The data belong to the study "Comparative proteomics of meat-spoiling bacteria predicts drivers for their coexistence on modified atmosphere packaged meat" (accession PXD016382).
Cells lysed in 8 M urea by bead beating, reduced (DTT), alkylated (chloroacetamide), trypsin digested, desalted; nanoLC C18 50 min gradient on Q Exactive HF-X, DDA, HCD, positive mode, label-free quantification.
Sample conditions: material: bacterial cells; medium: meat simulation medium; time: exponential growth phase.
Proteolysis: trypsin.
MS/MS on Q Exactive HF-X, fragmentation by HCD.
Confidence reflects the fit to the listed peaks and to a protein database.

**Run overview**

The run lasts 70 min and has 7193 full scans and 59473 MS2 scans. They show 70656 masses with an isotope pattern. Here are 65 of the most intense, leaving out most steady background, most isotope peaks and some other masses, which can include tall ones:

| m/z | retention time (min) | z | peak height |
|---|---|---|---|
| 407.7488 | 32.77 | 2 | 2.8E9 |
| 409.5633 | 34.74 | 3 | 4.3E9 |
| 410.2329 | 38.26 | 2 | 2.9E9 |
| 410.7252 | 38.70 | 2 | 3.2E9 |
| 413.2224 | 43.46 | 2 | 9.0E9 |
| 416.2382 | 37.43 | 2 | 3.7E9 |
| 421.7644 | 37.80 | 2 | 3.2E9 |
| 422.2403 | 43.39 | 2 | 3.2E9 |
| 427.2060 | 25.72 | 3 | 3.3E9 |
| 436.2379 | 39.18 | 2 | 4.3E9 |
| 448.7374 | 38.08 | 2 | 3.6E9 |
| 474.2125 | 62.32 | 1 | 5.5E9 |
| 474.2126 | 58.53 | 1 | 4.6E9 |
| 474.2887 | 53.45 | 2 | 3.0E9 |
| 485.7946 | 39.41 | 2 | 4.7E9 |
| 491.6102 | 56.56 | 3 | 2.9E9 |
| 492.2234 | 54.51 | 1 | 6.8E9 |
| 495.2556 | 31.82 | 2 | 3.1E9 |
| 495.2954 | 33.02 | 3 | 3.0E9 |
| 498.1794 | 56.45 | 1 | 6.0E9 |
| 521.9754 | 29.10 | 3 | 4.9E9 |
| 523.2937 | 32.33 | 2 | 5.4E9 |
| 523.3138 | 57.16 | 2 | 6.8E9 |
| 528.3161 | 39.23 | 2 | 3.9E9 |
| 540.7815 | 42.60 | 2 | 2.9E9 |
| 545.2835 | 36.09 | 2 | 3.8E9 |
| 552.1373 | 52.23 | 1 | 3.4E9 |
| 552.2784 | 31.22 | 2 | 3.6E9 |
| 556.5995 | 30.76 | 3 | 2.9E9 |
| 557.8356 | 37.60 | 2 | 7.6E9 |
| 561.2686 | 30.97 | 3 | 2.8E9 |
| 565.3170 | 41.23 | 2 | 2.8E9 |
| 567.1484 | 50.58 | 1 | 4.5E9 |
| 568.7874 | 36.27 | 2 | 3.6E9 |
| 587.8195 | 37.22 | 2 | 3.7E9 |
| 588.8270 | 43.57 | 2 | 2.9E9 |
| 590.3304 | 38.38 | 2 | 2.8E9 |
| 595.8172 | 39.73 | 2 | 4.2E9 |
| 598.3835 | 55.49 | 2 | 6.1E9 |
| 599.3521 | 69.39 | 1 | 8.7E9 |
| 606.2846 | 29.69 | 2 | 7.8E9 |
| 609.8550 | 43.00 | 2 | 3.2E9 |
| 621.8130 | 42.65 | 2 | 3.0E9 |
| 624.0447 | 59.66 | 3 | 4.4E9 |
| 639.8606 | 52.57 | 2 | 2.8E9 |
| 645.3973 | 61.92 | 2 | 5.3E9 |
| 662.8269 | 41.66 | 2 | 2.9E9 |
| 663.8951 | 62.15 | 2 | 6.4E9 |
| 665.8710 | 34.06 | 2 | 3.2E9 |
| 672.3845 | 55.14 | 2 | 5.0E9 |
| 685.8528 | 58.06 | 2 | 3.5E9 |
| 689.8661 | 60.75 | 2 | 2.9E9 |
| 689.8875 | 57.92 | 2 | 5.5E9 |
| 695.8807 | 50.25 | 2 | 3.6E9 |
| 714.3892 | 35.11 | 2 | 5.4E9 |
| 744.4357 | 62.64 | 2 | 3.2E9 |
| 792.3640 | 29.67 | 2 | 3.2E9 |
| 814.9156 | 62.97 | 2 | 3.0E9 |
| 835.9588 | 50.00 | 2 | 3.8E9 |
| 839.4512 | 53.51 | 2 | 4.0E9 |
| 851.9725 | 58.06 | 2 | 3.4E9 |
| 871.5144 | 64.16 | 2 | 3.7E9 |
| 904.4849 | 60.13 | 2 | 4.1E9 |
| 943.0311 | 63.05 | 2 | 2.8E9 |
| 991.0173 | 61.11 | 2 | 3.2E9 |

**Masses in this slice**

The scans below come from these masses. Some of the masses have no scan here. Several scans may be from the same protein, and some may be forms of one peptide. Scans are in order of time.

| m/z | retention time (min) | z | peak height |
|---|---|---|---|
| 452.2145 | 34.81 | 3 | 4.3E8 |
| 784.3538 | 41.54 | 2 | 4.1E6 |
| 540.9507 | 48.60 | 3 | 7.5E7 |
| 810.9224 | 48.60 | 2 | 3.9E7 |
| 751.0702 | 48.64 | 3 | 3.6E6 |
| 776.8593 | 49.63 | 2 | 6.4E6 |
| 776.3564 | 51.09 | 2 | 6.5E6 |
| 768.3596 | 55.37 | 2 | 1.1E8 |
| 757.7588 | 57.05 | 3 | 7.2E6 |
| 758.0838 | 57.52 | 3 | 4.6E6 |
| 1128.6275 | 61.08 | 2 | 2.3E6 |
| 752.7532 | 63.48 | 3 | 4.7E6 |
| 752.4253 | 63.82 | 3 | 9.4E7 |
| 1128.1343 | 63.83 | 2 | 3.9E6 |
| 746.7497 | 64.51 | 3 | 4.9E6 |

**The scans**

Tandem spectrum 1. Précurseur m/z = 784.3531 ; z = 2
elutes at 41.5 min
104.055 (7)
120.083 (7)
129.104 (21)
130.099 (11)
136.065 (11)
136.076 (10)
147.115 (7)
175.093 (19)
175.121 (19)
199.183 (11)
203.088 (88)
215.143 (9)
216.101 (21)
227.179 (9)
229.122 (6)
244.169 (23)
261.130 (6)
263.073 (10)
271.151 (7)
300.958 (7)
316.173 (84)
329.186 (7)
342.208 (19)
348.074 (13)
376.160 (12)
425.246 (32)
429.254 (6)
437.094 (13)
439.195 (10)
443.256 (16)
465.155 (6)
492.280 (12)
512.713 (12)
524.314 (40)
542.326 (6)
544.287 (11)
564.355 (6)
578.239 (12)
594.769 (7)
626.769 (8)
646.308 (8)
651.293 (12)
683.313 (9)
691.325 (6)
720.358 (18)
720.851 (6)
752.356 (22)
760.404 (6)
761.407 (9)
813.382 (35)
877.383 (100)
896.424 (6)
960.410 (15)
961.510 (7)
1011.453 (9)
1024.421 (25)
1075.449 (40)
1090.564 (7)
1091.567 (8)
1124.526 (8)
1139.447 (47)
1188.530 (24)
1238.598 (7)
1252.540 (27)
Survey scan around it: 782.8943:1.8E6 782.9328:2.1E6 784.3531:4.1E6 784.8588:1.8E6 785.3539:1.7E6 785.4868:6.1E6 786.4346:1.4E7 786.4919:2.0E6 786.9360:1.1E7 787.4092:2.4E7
Ranked matches:
#1 MAILDM(+15.99)PEEM(+15.99)AER, confident, 99%
Peak labels:
877.383  y7
203.088  b2
316.173  b3
1139.447  y9
1075.449  y9-CH4SO
813.382  y7-CH4SO
1252.540  y10
1024.421  y8
1188.530  y10-CH4SO
752.356  parent-CH4SO 2+
175.093  a2
175.121  y1
342.208  ILD internal
512.713  y8 2+
376.160  LDM(+15.99) internal
544.287  b5
199.183  IL-CO internal
439.195  y7 2+
263.073  DM(+15.99) internal
683.313  y11 2+
227.179  IL internal
626.769  y10 2+
104.055  Imm-M
594.769  y10-CH4SO 2+
429.254  b4
229.122  LD internal
691.325  b6

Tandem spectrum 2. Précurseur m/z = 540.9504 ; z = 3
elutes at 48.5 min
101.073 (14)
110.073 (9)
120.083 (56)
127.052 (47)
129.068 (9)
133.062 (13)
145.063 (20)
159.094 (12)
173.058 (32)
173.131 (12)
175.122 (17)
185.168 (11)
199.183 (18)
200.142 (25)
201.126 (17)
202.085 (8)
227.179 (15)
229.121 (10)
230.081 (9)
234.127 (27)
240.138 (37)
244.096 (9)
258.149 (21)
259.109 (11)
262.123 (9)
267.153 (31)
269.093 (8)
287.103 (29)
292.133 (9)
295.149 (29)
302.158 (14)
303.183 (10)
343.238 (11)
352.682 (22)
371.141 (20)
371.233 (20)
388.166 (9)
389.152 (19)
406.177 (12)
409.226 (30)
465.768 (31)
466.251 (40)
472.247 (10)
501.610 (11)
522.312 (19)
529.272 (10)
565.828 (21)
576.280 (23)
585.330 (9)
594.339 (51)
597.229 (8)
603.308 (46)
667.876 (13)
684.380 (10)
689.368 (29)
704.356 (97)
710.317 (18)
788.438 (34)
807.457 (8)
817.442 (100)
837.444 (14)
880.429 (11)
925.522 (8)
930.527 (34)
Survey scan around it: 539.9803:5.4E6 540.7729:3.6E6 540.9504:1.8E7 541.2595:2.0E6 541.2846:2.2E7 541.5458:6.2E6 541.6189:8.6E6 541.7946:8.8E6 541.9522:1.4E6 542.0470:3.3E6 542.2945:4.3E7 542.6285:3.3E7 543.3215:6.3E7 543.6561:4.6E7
Ranked matches:
#1 GDNFGSLIITHYQR, confident, 99%
Peak labels:
817.442  y6
704.356  y5
120.083  Imm-F
594.339  y10 2+
603.308  y4
466.251  y3
240.138  GSL-H2O internal
930.527  y7
173.058  b2
465.768  y7 2+
409.226  y6 2+
287.103  b3
234.127  NF-CO internal
352.682  y5 2+
565.828  y9 2+
258.149  GSL internal
371.233  GSLI internal
145.063  a2
522.312  y8 2+
199.183  LI-CO internal
201.126  SL internal
175.122  y1
227.179  LI internal
101.073  Imm-Q
302.158  y4 2+
667.876  y11 2+
406.177  NFGS internal
173.131  SL-CO internal
259.109  a3
303.183  y2
262.123  NF internal
585.330  y10-H2O 2+
110.073  Imm-H
292.133  YQ internal
230.081  DN internal
269.093  b3-H2O
202.085  DN-CO internal

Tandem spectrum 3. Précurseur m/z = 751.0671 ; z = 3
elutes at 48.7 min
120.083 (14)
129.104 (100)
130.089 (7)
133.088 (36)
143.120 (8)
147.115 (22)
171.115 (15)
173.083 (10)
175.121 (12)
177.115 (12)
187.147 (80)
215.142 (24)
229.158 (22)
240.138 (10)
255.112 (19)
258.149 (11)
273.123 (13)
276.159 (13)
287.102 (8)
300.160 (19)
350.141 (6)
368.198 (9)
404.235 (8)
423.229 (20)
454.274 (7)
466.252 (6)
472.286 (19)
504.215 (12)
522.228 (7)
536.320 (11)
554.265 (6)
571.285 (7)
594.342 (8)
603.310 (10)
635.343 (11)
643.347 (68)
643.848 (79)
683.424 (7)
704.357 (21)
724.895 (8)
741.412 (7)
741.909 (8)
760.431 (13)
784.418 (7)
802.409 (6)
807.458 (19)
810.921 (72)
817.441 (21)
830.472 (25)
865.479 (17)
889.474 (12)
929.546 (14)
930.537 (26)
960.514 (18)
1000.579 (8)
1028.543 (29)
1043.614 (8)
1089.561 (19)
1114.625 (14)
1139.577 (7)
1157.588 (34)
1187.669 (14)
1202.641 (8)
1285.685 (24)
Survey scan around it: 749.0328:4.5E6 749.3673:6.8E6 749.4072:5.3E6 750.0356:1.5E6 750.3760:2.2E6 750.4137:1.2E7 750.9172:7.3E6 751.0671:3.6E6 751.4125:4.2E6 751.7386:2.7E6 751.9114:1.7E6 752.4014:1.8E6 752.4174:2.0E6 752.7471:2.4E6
Ranked matches:
#1 GVNAMRGDNFGSLIITHYQR via the M+2 peak, probable, 85%
#2 GVN(+0.98)AMRGDNFGSLIITHYQR via the M+1 peak, unlikely, 5%
Peak labels (first sequence):
129.104  a2
810.921  y14 2+
930.537  y7
817.441  y6
704.357  y5
1187.669  y10
120.083  Imm-F
175.121  y1
258.149  GSL internal
603.310  y4
240.138  GSL-H2O internal
594.342  y10 2+
724.895  y12 2+
287.102  GDN internal
1043.614  y8
466.252  y3
802.409  y14-NH3 2+

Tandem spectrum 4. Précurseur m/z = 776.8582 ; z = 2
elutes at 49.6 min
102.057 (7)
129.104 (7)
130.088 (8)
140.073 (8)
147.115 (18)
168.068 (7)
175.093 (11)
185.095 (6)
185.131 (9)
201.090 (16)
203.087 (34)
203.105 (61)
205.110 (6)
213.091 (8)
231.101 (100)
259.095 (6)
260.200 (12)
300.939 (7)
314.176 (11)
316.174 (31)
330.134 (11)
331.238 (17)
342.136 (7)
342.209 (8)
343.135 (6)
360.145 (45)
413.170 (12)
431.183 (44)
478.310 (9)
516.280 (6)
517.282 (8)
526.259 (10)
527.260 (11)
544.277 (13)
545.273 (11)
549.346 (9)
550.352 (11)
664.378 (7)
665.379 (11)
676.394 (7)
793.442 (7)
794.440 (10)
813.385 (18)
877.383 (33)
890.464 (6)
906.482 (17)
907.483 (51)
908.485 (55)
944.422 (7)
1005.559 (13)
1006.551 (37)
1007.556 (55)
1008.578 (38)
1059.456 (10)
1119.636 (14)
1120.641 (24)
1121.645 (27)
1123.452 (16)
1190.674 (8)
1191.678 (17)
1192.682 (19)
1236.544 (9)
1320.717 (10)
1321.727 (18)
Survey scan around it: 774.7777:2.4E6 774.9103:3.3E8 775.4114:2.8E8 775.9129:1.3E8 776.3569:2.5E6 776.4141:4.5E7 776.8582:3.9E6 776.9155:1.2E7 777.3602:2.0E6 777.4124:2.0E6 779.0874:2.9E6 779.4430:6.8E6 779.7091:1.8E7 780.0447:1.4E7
Ranked matches:
#1 MAILDMPEEM(+15.99)AER via the M+1 peak, likely, 65%
Peak labels:
203.087  b2
877.383  y7
316.174  b3
813.385  y7-CH4SO
1123.452  y9
544.277  b5
175.093  a2
1059.456  y9-CH4SO
1236.544  y10
944.422  y8-CH4SO
102.057  Imm-E

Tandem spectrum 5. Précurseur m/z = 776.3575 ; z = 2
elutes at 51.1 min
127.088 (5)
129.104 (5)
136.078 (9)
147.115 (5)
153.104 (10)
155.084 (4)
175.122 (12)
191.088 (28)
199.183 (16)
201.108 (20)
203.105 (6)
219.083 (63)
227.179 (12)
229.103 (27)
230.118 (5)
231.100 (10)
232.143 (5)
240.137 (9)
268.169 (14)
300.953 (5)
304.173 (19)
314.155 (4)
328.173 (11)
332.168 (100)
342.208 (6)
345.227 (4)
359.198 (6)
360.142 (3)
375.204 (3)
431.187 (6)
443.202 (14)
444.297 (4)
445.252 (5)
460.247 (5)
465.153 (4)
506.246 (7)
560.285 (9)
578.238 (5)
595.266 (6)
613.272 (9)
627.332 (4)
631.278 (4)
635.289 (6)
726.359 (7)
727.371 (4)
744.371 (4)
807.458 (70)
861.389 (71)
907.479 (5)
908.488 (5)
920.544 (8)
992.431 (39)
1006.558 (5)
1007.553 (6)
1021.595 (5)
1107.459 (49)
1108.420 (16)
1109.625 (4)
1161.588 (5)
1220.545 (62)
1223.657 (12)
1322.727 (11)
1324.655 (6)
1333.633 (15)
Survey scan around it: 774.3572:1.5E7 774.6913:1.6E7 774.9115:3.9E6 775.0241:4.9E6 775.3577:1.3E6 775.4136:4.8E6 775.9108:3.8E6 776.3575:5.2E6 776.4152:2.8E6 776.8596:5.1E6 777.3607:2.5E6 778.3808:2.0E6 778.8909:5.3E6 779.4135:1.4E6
Ranked matches:
#1 M(+15.99)AILDMPEEMAER, confident, 99%
Peak labels:
332.168  b3
861.389  y7
219.083  b2
1220.545  y10
1107.459  y9
992.431  y8
191.088  a2
229.103  MP internal
201.108  MP-CO internal
304.173  a3
199.183  IL-CO internal
1333.633  y11
268.169  b3-CH4SO
175.122  y1
227.179  IL internal
560.285  b5
506.246  y4
635.289  y5
342.208  ILD internal
445.252  b4
314.155  b3-H2O
155.084  b2-CH4SO
375.204  y3

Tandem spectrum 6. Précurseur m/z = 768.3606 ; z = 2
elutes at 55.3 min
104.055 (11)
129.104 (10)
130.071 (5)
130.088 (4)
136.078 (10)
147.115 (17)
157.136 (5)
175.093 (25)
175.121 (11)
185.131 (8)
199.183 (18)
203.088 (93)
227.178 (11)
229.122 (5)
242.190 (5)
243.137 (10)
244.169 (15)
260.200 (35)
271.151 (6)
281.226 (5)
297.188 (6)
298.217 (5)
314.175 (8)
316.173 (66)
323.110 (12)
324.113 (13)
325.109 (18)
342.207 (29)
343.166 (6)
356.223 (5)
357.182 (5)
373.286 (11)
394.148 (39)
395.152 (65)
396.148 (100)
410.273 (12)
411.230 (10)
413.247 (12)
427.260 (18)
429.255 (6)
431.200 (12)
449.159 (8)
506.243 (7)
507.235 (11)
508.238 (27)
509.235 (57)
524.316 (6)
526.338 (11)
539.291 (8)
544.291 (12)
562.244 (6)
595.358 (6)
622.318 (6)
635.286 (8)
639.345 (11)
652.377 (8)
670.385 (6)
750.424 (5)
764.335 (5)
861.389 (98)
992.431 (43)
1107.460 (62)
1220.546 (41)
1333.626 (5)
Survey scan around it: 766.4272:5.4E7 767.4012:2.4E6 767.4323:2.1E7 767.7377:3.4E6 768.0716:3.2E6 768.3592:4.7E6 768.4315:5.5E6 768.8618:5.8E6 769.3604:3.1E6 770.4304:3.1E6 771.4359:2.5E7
Against scan 5, the neutral mass is about 15.99 Da lighter. Recurring here: scan 5's y1, y4, y5, y7, y8, y9, y10 and y11. Shifted by that mass: that scan's b2 to 203.088, b3 to 316.173, b4 to 429.255, b5 to 544.291.
Ranked matches:
#1 MAILDMPEEMAER, confident, 99%
Peak labels:
861.389  y7
203.088  b2
316.173  b3
1107.460  y9
992.431  y8
1220.546  y10
342.207  ILD internal
175.093  a2
199.183  IL-CO internal
431.200  y7 2+
413.247  AILD internal
544.291  b5
104.055  Imm-M
175.121  y1
227.178  IL internal
185.131  AI internal
635.286  y5
506.243  y4
429.255  b4
229.122  LD internal
298.217  AIL internal
157.136  AI-CO internal
1333.626  y11
764.335  y6

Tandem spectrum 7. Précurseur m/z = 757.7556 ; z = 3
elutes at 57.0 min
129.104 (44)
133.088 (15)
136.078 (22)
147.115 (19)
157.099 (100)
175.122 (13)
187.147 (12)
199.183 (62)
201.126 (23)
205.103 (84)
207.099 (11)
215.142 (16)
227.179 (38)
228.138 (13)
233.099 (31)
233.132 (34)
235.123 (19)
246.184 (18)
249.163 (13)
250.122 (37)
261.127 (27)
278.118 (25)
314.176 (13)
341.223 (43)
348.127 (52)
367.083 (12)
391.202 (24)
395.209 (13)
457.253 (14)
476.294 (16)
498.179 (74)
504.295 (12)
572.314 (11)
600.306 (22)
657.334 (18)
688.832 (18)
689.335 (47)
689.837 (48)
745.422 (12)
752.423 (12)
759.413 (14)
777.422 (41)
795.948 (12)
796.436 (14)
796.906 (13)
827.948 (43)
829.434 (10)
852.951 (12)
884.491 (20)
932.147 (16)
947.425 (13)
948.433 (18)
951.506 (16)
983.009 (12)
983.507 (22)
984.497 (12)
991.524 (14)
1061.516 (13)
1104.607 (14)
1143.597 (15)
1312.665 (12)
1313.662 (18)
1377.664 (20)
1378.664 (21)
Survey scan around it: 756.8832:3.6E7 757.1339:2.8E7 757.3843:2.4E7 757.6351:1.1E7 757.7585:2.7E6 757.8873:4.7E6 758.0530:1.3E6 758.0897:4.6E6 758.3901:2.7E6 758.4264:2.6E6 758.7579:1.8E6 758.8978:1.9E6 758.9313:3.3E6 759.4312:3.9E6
Ranked matches:
#1 LLNYITPDVVHVMM(+15.99)NGIVVK, possible, 60%
#2 LLNYITPDVVHVM(+15.99)MNGIVVK, unlikely, 30%
Peak labels (first sequence):
199.183  a2
129.104  y1-H2O
341.223  b3
827.948  y15 2+
777.422  y14 2+
227.179  b2
391.202  LNY internal
136.078  Imm-Y
884.491  y16 2+
147.115  y1
246.184  y2
759.413  y7-NH3
314.176  DVV internal
745.422  y14-CH4SO 2+
795.948  y15-CH4SO 2+
572.314  y10 2+

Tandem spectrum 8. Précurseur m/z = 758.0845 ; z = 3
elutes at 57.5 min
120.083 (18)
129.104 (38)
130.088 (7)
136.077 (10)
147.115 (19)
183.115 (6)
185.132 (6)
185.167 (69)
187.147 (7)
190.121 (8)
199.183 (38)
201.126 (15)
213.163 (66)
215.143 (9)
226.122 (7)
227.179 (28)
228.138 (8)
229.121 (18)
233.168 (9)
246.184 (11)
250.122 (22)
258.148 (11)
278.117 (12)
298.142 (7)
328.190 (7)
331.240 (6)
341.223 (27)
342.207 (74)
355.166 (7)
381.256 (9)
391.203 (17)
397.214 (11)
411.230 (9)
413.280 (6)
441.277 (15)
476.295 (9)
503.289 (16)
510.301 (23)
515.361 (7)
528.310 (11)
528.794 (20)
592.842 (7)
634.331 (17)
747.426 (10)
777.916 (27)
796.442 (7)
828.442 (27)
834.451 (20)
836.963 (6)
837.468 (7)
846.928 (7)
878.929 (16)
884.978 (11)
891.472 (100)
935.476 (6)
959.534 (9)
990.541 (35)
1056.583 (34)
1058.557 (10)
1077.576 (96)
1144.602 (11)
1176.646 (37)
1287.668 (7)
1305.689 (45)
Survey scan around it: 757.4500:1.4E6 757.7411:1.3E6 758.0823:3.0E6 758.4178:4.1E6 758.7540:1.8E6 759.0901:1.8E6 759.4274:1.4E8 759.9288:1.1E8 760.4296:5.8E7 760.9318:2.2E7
Ranked matches:
#1 LLNYITPDVVHVM(+15.99)MN(+0.98)GIVVK, possible, 50%
#2 LLNYITPDVVHVMM(+15.99)N(+0.98)GIVVK, unlikely, 35%
Peak labels (first sequence):
199.183  a2
129.104  y1-H2O
227.179  b2
828.442  y15 2+
341.223  b3
777.916  y14 2+
147.115  y1
246.184  y2
884.978  y16 2+
1144.602  y10
136.077  Imm-Y
515.361  y5
796.442  y15-CH4SO 2+
130.088  y1-NH3

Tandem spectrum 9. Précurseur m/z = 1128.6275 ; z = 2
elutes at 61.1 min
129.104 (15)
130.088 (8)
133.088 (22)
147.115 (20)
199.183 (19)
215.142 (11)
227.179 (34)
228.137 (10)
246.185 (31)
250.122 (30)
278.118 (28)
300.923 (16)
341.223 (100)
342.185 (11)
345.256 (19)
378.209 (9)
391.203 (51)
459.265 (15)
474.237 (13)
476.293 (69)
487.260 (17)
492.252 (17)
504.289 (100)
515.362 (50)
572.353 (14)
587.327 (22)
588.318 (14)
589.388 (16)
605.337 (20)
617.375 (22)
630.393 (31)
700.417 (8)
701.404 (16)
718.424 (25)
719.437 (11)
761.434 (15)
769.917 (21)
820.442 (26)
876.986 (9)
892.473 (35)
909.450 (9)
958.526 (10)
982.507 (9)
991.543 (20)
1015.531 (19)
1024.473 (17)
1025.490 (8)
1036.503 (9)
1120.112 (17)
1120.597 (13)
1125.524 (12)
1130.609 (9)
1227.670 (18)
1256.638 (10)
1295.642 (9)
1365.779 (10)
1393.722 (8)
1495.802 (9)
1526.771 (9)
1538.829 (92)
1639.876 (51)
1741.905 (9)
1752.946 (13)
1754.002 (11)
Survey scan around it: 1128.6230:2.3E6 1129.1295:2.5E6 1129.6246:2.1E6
Ranked matches:
#1 LLNYITPDVVHVMMN(+0.98)GIVVK, confident, 99%
Peak labels:
341.223  b3
504.289  b4
1538.829  y14
476.293  a4
1639.876  y15
391.203  LNY internal
515.362  y5
892.473  y8
227.179  b2
246.185  y2
630.393  y6
250.122  NY-CO internal
278.118  NY internal
820.442  y15 2+
718.424  b6
617.375  b5
769.917  y14 2+
147.115  y1
991.543  y9
1015.531  y18 2+
199.183  a2
345.256  y3
1227.670  y11
487.260  b4-NH3
492.252  NYIT internal
1120.112  parent-NH3 2+
701.404  b6-NH3
129.104  y1-H2O
761.434  y7
215.142  IT internal
958.526  y17 2+
228.137  LN internal
876.986  y16 2+
378.209  YIT internal
700.417  b6-H2O
130.088  y1-NH3

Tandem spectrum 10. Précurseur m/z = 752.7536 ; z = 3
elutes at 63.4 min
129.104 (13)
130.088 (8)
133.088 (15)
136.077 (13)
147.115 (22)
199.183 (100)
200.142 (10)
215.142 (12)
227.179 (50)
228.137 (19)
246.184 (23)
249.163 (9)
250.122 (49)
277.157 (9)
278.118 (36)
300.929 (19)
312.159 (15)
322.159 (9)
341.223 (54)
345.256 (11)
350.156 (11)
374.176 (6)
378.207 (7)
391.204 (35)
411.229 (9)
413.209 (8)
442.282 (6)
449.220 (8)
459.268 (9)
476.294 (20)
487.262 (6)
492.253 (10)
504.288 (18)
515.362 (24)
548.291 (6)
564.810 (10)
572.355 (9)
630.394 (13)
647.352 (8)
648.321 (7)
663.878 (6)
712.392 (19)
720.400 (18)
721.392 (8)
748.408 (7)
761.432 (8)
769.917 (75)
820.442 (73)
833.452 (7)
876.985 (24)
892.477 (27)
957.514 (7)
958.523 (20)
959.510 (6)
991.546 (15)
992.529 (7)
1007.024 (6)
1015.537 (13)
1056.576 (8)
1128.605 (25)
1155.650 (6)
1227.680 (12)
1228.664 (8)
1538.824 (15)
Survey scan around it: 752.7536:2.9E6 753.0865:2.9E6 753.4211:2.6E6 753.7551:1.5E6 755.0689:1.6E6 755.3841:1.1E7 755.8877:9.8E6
Same neutral mass as scan 9, in a different charge state, but 2 min later. Recurring here: scan 9's y9, y11, y14, y14 2+, y15 2+, y16 2+, y17 2+ and y18 2+.
Ranked matches:
#1 LLNYITPDVVHVMMN(+0.98)GIVVK, confident, 99%
Peak labels:
199.183  a2
769.917  y14 2+
820.442  y15 2+
341.223  b3
227.179  b2
250.122  NY-CO internal
278.118  NY internal
391.204  LNY internal
892.477  y8
1128.605  y10
515.362  y5
876.985  y16 2+
246.184  y2
147.115  y1
958.523  y17 2+
476.294  a4
712.392  y13-H2O 2+
228.137  LN internal
504.288  b4
1538.824  y14
991.546  y9
312.159  PDV internal
1015.537  y18 2+
630.394  y6
136.077  Imm-Y
129.104  y1-H2O
1227.680  y11
215.142  IT internal
345.256  y3
492.253  NYIT internal
564.810  y10 2+
200.142  LN-CO internal
277.157  YI internal
249.163  YI-CO internal
411.229  PDVV internal
721.392  y13 2+
413.209  TPDV internal
761.432  y7
130.088  y1-NH3
378.207  YIT internal
748.408  b13 2+
1007.024  y18-NH3 2+
663.878  y12 2+
548.291  PDVVH internal
487.262  b4-NH3

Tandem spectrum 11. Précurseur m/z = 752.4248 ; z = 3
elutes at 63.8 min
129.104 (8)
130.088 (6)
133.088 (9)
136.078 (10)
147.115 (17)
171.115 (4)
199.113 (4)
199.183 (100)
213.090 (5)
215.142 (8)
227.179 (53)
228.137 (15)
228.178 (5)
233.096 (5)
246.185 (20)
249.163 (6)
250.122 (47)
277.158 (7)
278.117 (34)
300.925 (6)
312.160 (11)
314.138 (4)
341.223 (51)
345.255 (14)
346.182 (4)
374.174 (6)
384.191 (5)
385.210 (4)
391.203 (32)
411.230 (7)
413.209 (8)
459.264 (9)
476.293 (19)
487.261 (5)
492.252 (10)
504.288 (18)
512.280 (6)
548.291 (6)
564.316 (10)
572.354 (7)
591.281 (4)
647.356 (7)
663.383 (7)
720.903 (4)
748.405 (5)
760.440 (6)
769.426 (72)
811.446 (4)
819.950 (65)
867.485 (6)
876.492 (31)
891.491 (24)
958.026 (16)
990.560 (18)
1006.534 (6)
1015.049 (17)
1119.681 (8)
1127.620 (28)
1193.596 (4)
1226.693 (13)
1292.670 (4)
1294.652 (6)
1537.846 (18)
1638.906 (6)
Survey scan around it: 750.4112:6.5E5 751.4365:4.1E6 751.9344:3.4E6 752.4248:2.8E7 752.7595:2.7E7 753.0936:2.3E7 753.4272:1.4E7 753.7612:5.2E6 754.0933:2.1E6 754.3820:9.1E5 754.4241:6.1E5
Relative to scan 10, this peptide measures about 0.99 Da lighter. Recurring here: that scan's b2, b3, b4, y1, y2 and y3. Moved by the same mass, divided by the ion's charge: that scan's y8 to 891.491, y9 to 990.560, y10 to 1127.620, y10 2+ to 564.316, y11 to 1226.693.
Ranked matches:
#1 LLNYITPDVVHVMMNGIVVK, confident, 99%
Peak labels:
199.183  a2
769.426  y14 2+
819.950  y15 2+
227.179  b2
341.223  b3
250.122  NY-CO internal
278.117  NY internal
391.203  LNY internal
876.492  y16 2+
1127.620  y10
891.491  y8
246.185  y2
476.293  a4
990.560  y9
1537.846  y14
504.288  b4
1015.049  y18 2+
147.115  y1
958.026  y17 2+
228.137  LN internal
345.255  y3
1226.693  y11
312.160  PDV internal
136.078  Imm-Y
492.252  NYIT internal
564.316  y10 2+
413.209  TPDV internal
129.104  y1-H2O
215.142  IT internal
647.356  PDVVHV internal
411.230  PDVV internal
663.383  y12 2+
277.158  YI internal
249.163  YI-CO internal
1006.534  y18-NH3 2+
867.485  y16-H2O 2+
548.291  PDVVH internal
1638.906  y15
130.088  y1-NH3
213.090  PD internal
487.261  b4-NH3
314.138  TPD internal
171.115  GI internal
720.903  y13 2+

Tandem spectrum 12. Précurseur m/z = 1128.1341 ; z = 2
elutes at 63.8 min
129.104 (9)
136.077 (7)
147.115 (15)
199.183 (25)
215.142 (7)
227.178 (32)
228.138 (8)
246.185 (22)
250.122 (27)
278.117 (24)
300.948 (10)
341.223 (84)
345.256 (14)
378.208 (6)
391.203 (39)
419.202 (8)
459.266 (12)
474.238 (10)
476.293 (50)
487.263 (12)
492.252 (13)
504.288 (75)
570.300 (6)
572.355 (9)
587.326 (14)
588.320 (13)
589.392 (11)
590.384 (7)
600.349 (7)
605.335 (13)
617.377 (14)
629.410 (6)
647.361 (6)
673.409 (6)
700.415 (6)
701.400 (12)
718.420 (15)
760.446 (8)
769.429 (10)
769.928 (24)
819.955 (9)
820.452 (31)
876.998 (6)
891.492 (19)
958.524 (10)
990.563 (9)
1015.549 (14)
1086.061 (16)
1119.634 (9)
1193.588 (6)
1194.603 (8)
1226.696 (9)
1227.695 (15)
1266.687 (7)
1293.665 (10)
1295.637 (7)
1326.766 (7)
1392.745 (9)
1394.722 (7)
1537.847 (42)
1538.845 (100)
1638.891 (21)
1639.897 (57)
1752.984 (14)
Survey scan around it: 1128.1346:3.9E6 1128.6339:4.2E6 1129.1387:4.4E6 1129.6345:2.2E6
The same neutral mass as scan 11, in a different charge state and at about the same time. Shared peaks include scan 11's y3, y8, y9, y11, y14, y14 2+, y15 and y15 2+.
Ranked matches:
#1 LLNYITPDVVHVMMNGIVVK, confident, 99%
Peak labels:
341.223  b3
504.288  b4
476.293  a4
1537.847  y14
391.203  LNY internal
227.178  b2
250.122  NY-CO internal
199.183  a2
278.117  NY internal
246.185  y2
1638.891  y15
891.492  y8
718.420  b6
147.115  y1
617.377  b5
345.256  y3
605.335  y11-NH3 2+
492.252  NYIT internal
701.400  b6-NH3
487.263  b4-NH3
769.429  y14 2+
129.104  y1-H2O
990.563  y9
819.955  y15 2+
1226.696  y11
228.138  LN internal
760.446  y7
600.349  b5-NH3
215.142  IT internal
136.077  Imm-Y
700.415  b6-H2O
647.361  PDVVHV internal
378.208  YIT internal
629.410  y6

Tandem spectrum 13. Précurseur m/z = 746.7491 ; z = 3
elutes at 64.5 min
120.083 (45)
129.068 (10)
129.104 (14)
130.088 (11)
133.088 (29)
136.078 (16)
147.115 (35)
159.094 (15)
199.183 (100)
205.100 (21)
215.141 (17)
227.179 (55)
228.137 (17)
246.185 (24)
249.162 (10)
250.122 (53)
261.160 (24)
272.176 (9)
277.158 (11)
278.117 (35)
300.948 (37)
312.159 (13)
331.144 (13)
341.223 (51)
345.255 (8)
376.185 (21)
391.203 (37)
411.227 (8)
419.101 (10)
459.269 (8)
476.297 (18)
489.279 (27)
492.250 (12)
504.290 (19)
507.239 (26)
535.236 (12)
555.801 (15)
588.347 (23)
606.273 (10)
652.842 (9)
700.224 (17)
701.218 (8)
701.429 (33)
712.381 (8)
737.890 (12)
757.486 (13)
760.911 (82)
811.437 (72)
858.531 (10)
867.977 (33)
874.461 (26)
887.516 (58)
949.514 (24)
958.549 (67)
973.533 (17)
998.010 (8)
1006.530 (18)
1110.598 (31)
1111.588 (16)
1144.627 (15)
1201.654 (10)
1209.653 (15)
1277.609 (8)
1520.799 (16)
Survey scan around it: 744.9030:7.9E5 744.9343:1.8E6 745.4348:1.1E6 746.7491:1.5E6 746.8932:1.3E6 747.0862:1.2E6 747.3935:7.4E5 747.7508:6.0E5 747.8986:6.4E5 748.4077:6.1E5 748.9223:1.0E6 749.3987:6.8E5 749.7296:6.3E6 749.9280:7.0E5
Compared with scan 11, this peptide measures about 17.03 Da lighter. The peaks in common include scan 11's b2, b3, b4, y1, y2 and y3. Moved by the same mass, divided by the ion's charge: scan 11's y8 to 874.461, y9 to 973.533, y10 to 1110.598, y10 2+ to 555.801, y11 to 1209.653.
Ranked matches:
#1 LLNYITPDVVHVMMN(-17.03)GIVVK, likely, 65%
Peak labels:
199.183  a2
760.911  y14 2+
811.437  y15 2+
227.179  b2
250.122  NY-CO internal
341.223  b3
391.203  LNY internal
278.117  NY internal
147.115  y1
867.977  y16 2+
1110.598  y10
874.461  y8
246.185  y2
949.514  y17 2+
504.290  b4
1006.530  y18 2+
476.297  a4
215.141  IT internal
973.533  y9
228.137  LN internal
136.078  Imm-Y
1520.799  y14
555.801  y10 2+
1209.653  y11
129.104  y1-H2O
312.159  PDV internal
492.250  NYIT internal
277.158  YI internal
130.088  y1-NH3
249.162  YI-CO internal
712.381  y13 2+
411.227  PDVV internal
345.255  y3
998.010  y18-NH3 2+

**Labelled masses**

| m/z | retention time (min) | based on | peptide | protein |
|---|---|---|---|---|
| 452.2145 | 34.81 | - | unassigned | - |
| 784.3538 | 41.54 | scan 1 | MAILDM(+15.99)PEEM(+15.99)AER | sufC |
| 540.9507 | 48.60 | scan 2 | GDNFGSLIITHYQR | sufC |
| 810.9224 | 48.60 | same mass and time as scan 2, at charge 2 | GDNFGSLIITHYQR | sufC |
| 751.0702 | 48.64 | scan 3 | GVNAMRGDNFGSLIITHYQR via the M+2 peak | sufC |
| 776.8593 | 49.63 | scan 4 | MAILDMPEEM(+15.99)AER via the M+1 peak (uncertain) | sufC, if the peptide is right |
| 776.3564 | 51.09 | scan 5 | M(+15.99)AILDMPEEMAER | sufC |
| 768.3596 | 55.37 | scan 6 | MAILDMPEEMAER | sufC |
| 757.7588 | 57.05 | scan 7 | LLNYITPDVVHVMM(+15.99)NGIVVK (site uncertain) | sufC |
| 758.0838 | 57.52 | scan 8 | LLNYITPDVVHVM(+15.99)MN(+0.98)GIVVK (site uncertain) | sufC |
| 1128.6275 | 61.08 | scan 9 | LLNYITPDVVHVMMN(+0.98)GIVVK | sufC |
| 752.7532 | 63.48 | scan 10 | LLNYITPDVVHVMMN(+0.98)GIVVK | sufC |
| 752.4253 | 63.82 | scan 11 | LLNYITPDVVHVMMNGIVVK | sufC |
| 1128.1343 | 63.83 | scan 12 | LLNYITPDVVHVMMNGIVVK | sufC |
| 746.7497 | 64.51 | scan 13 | LLNYITPDVVHVMMN(-17.03)GIVVK (uncertain) | sufC, if the peptide is right |

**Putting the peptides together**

- Scans 1, 2, 3, 5, 6, 7, 8, 9, 10, 11 and 12: 4 peptides of Fe-S cluster assembly ATPase SufC (sufC, A0A2R8A2W2). These scans cover residues 128-140 and 187-226 of its 257 residues. Scans 4 and 13 may belong here too.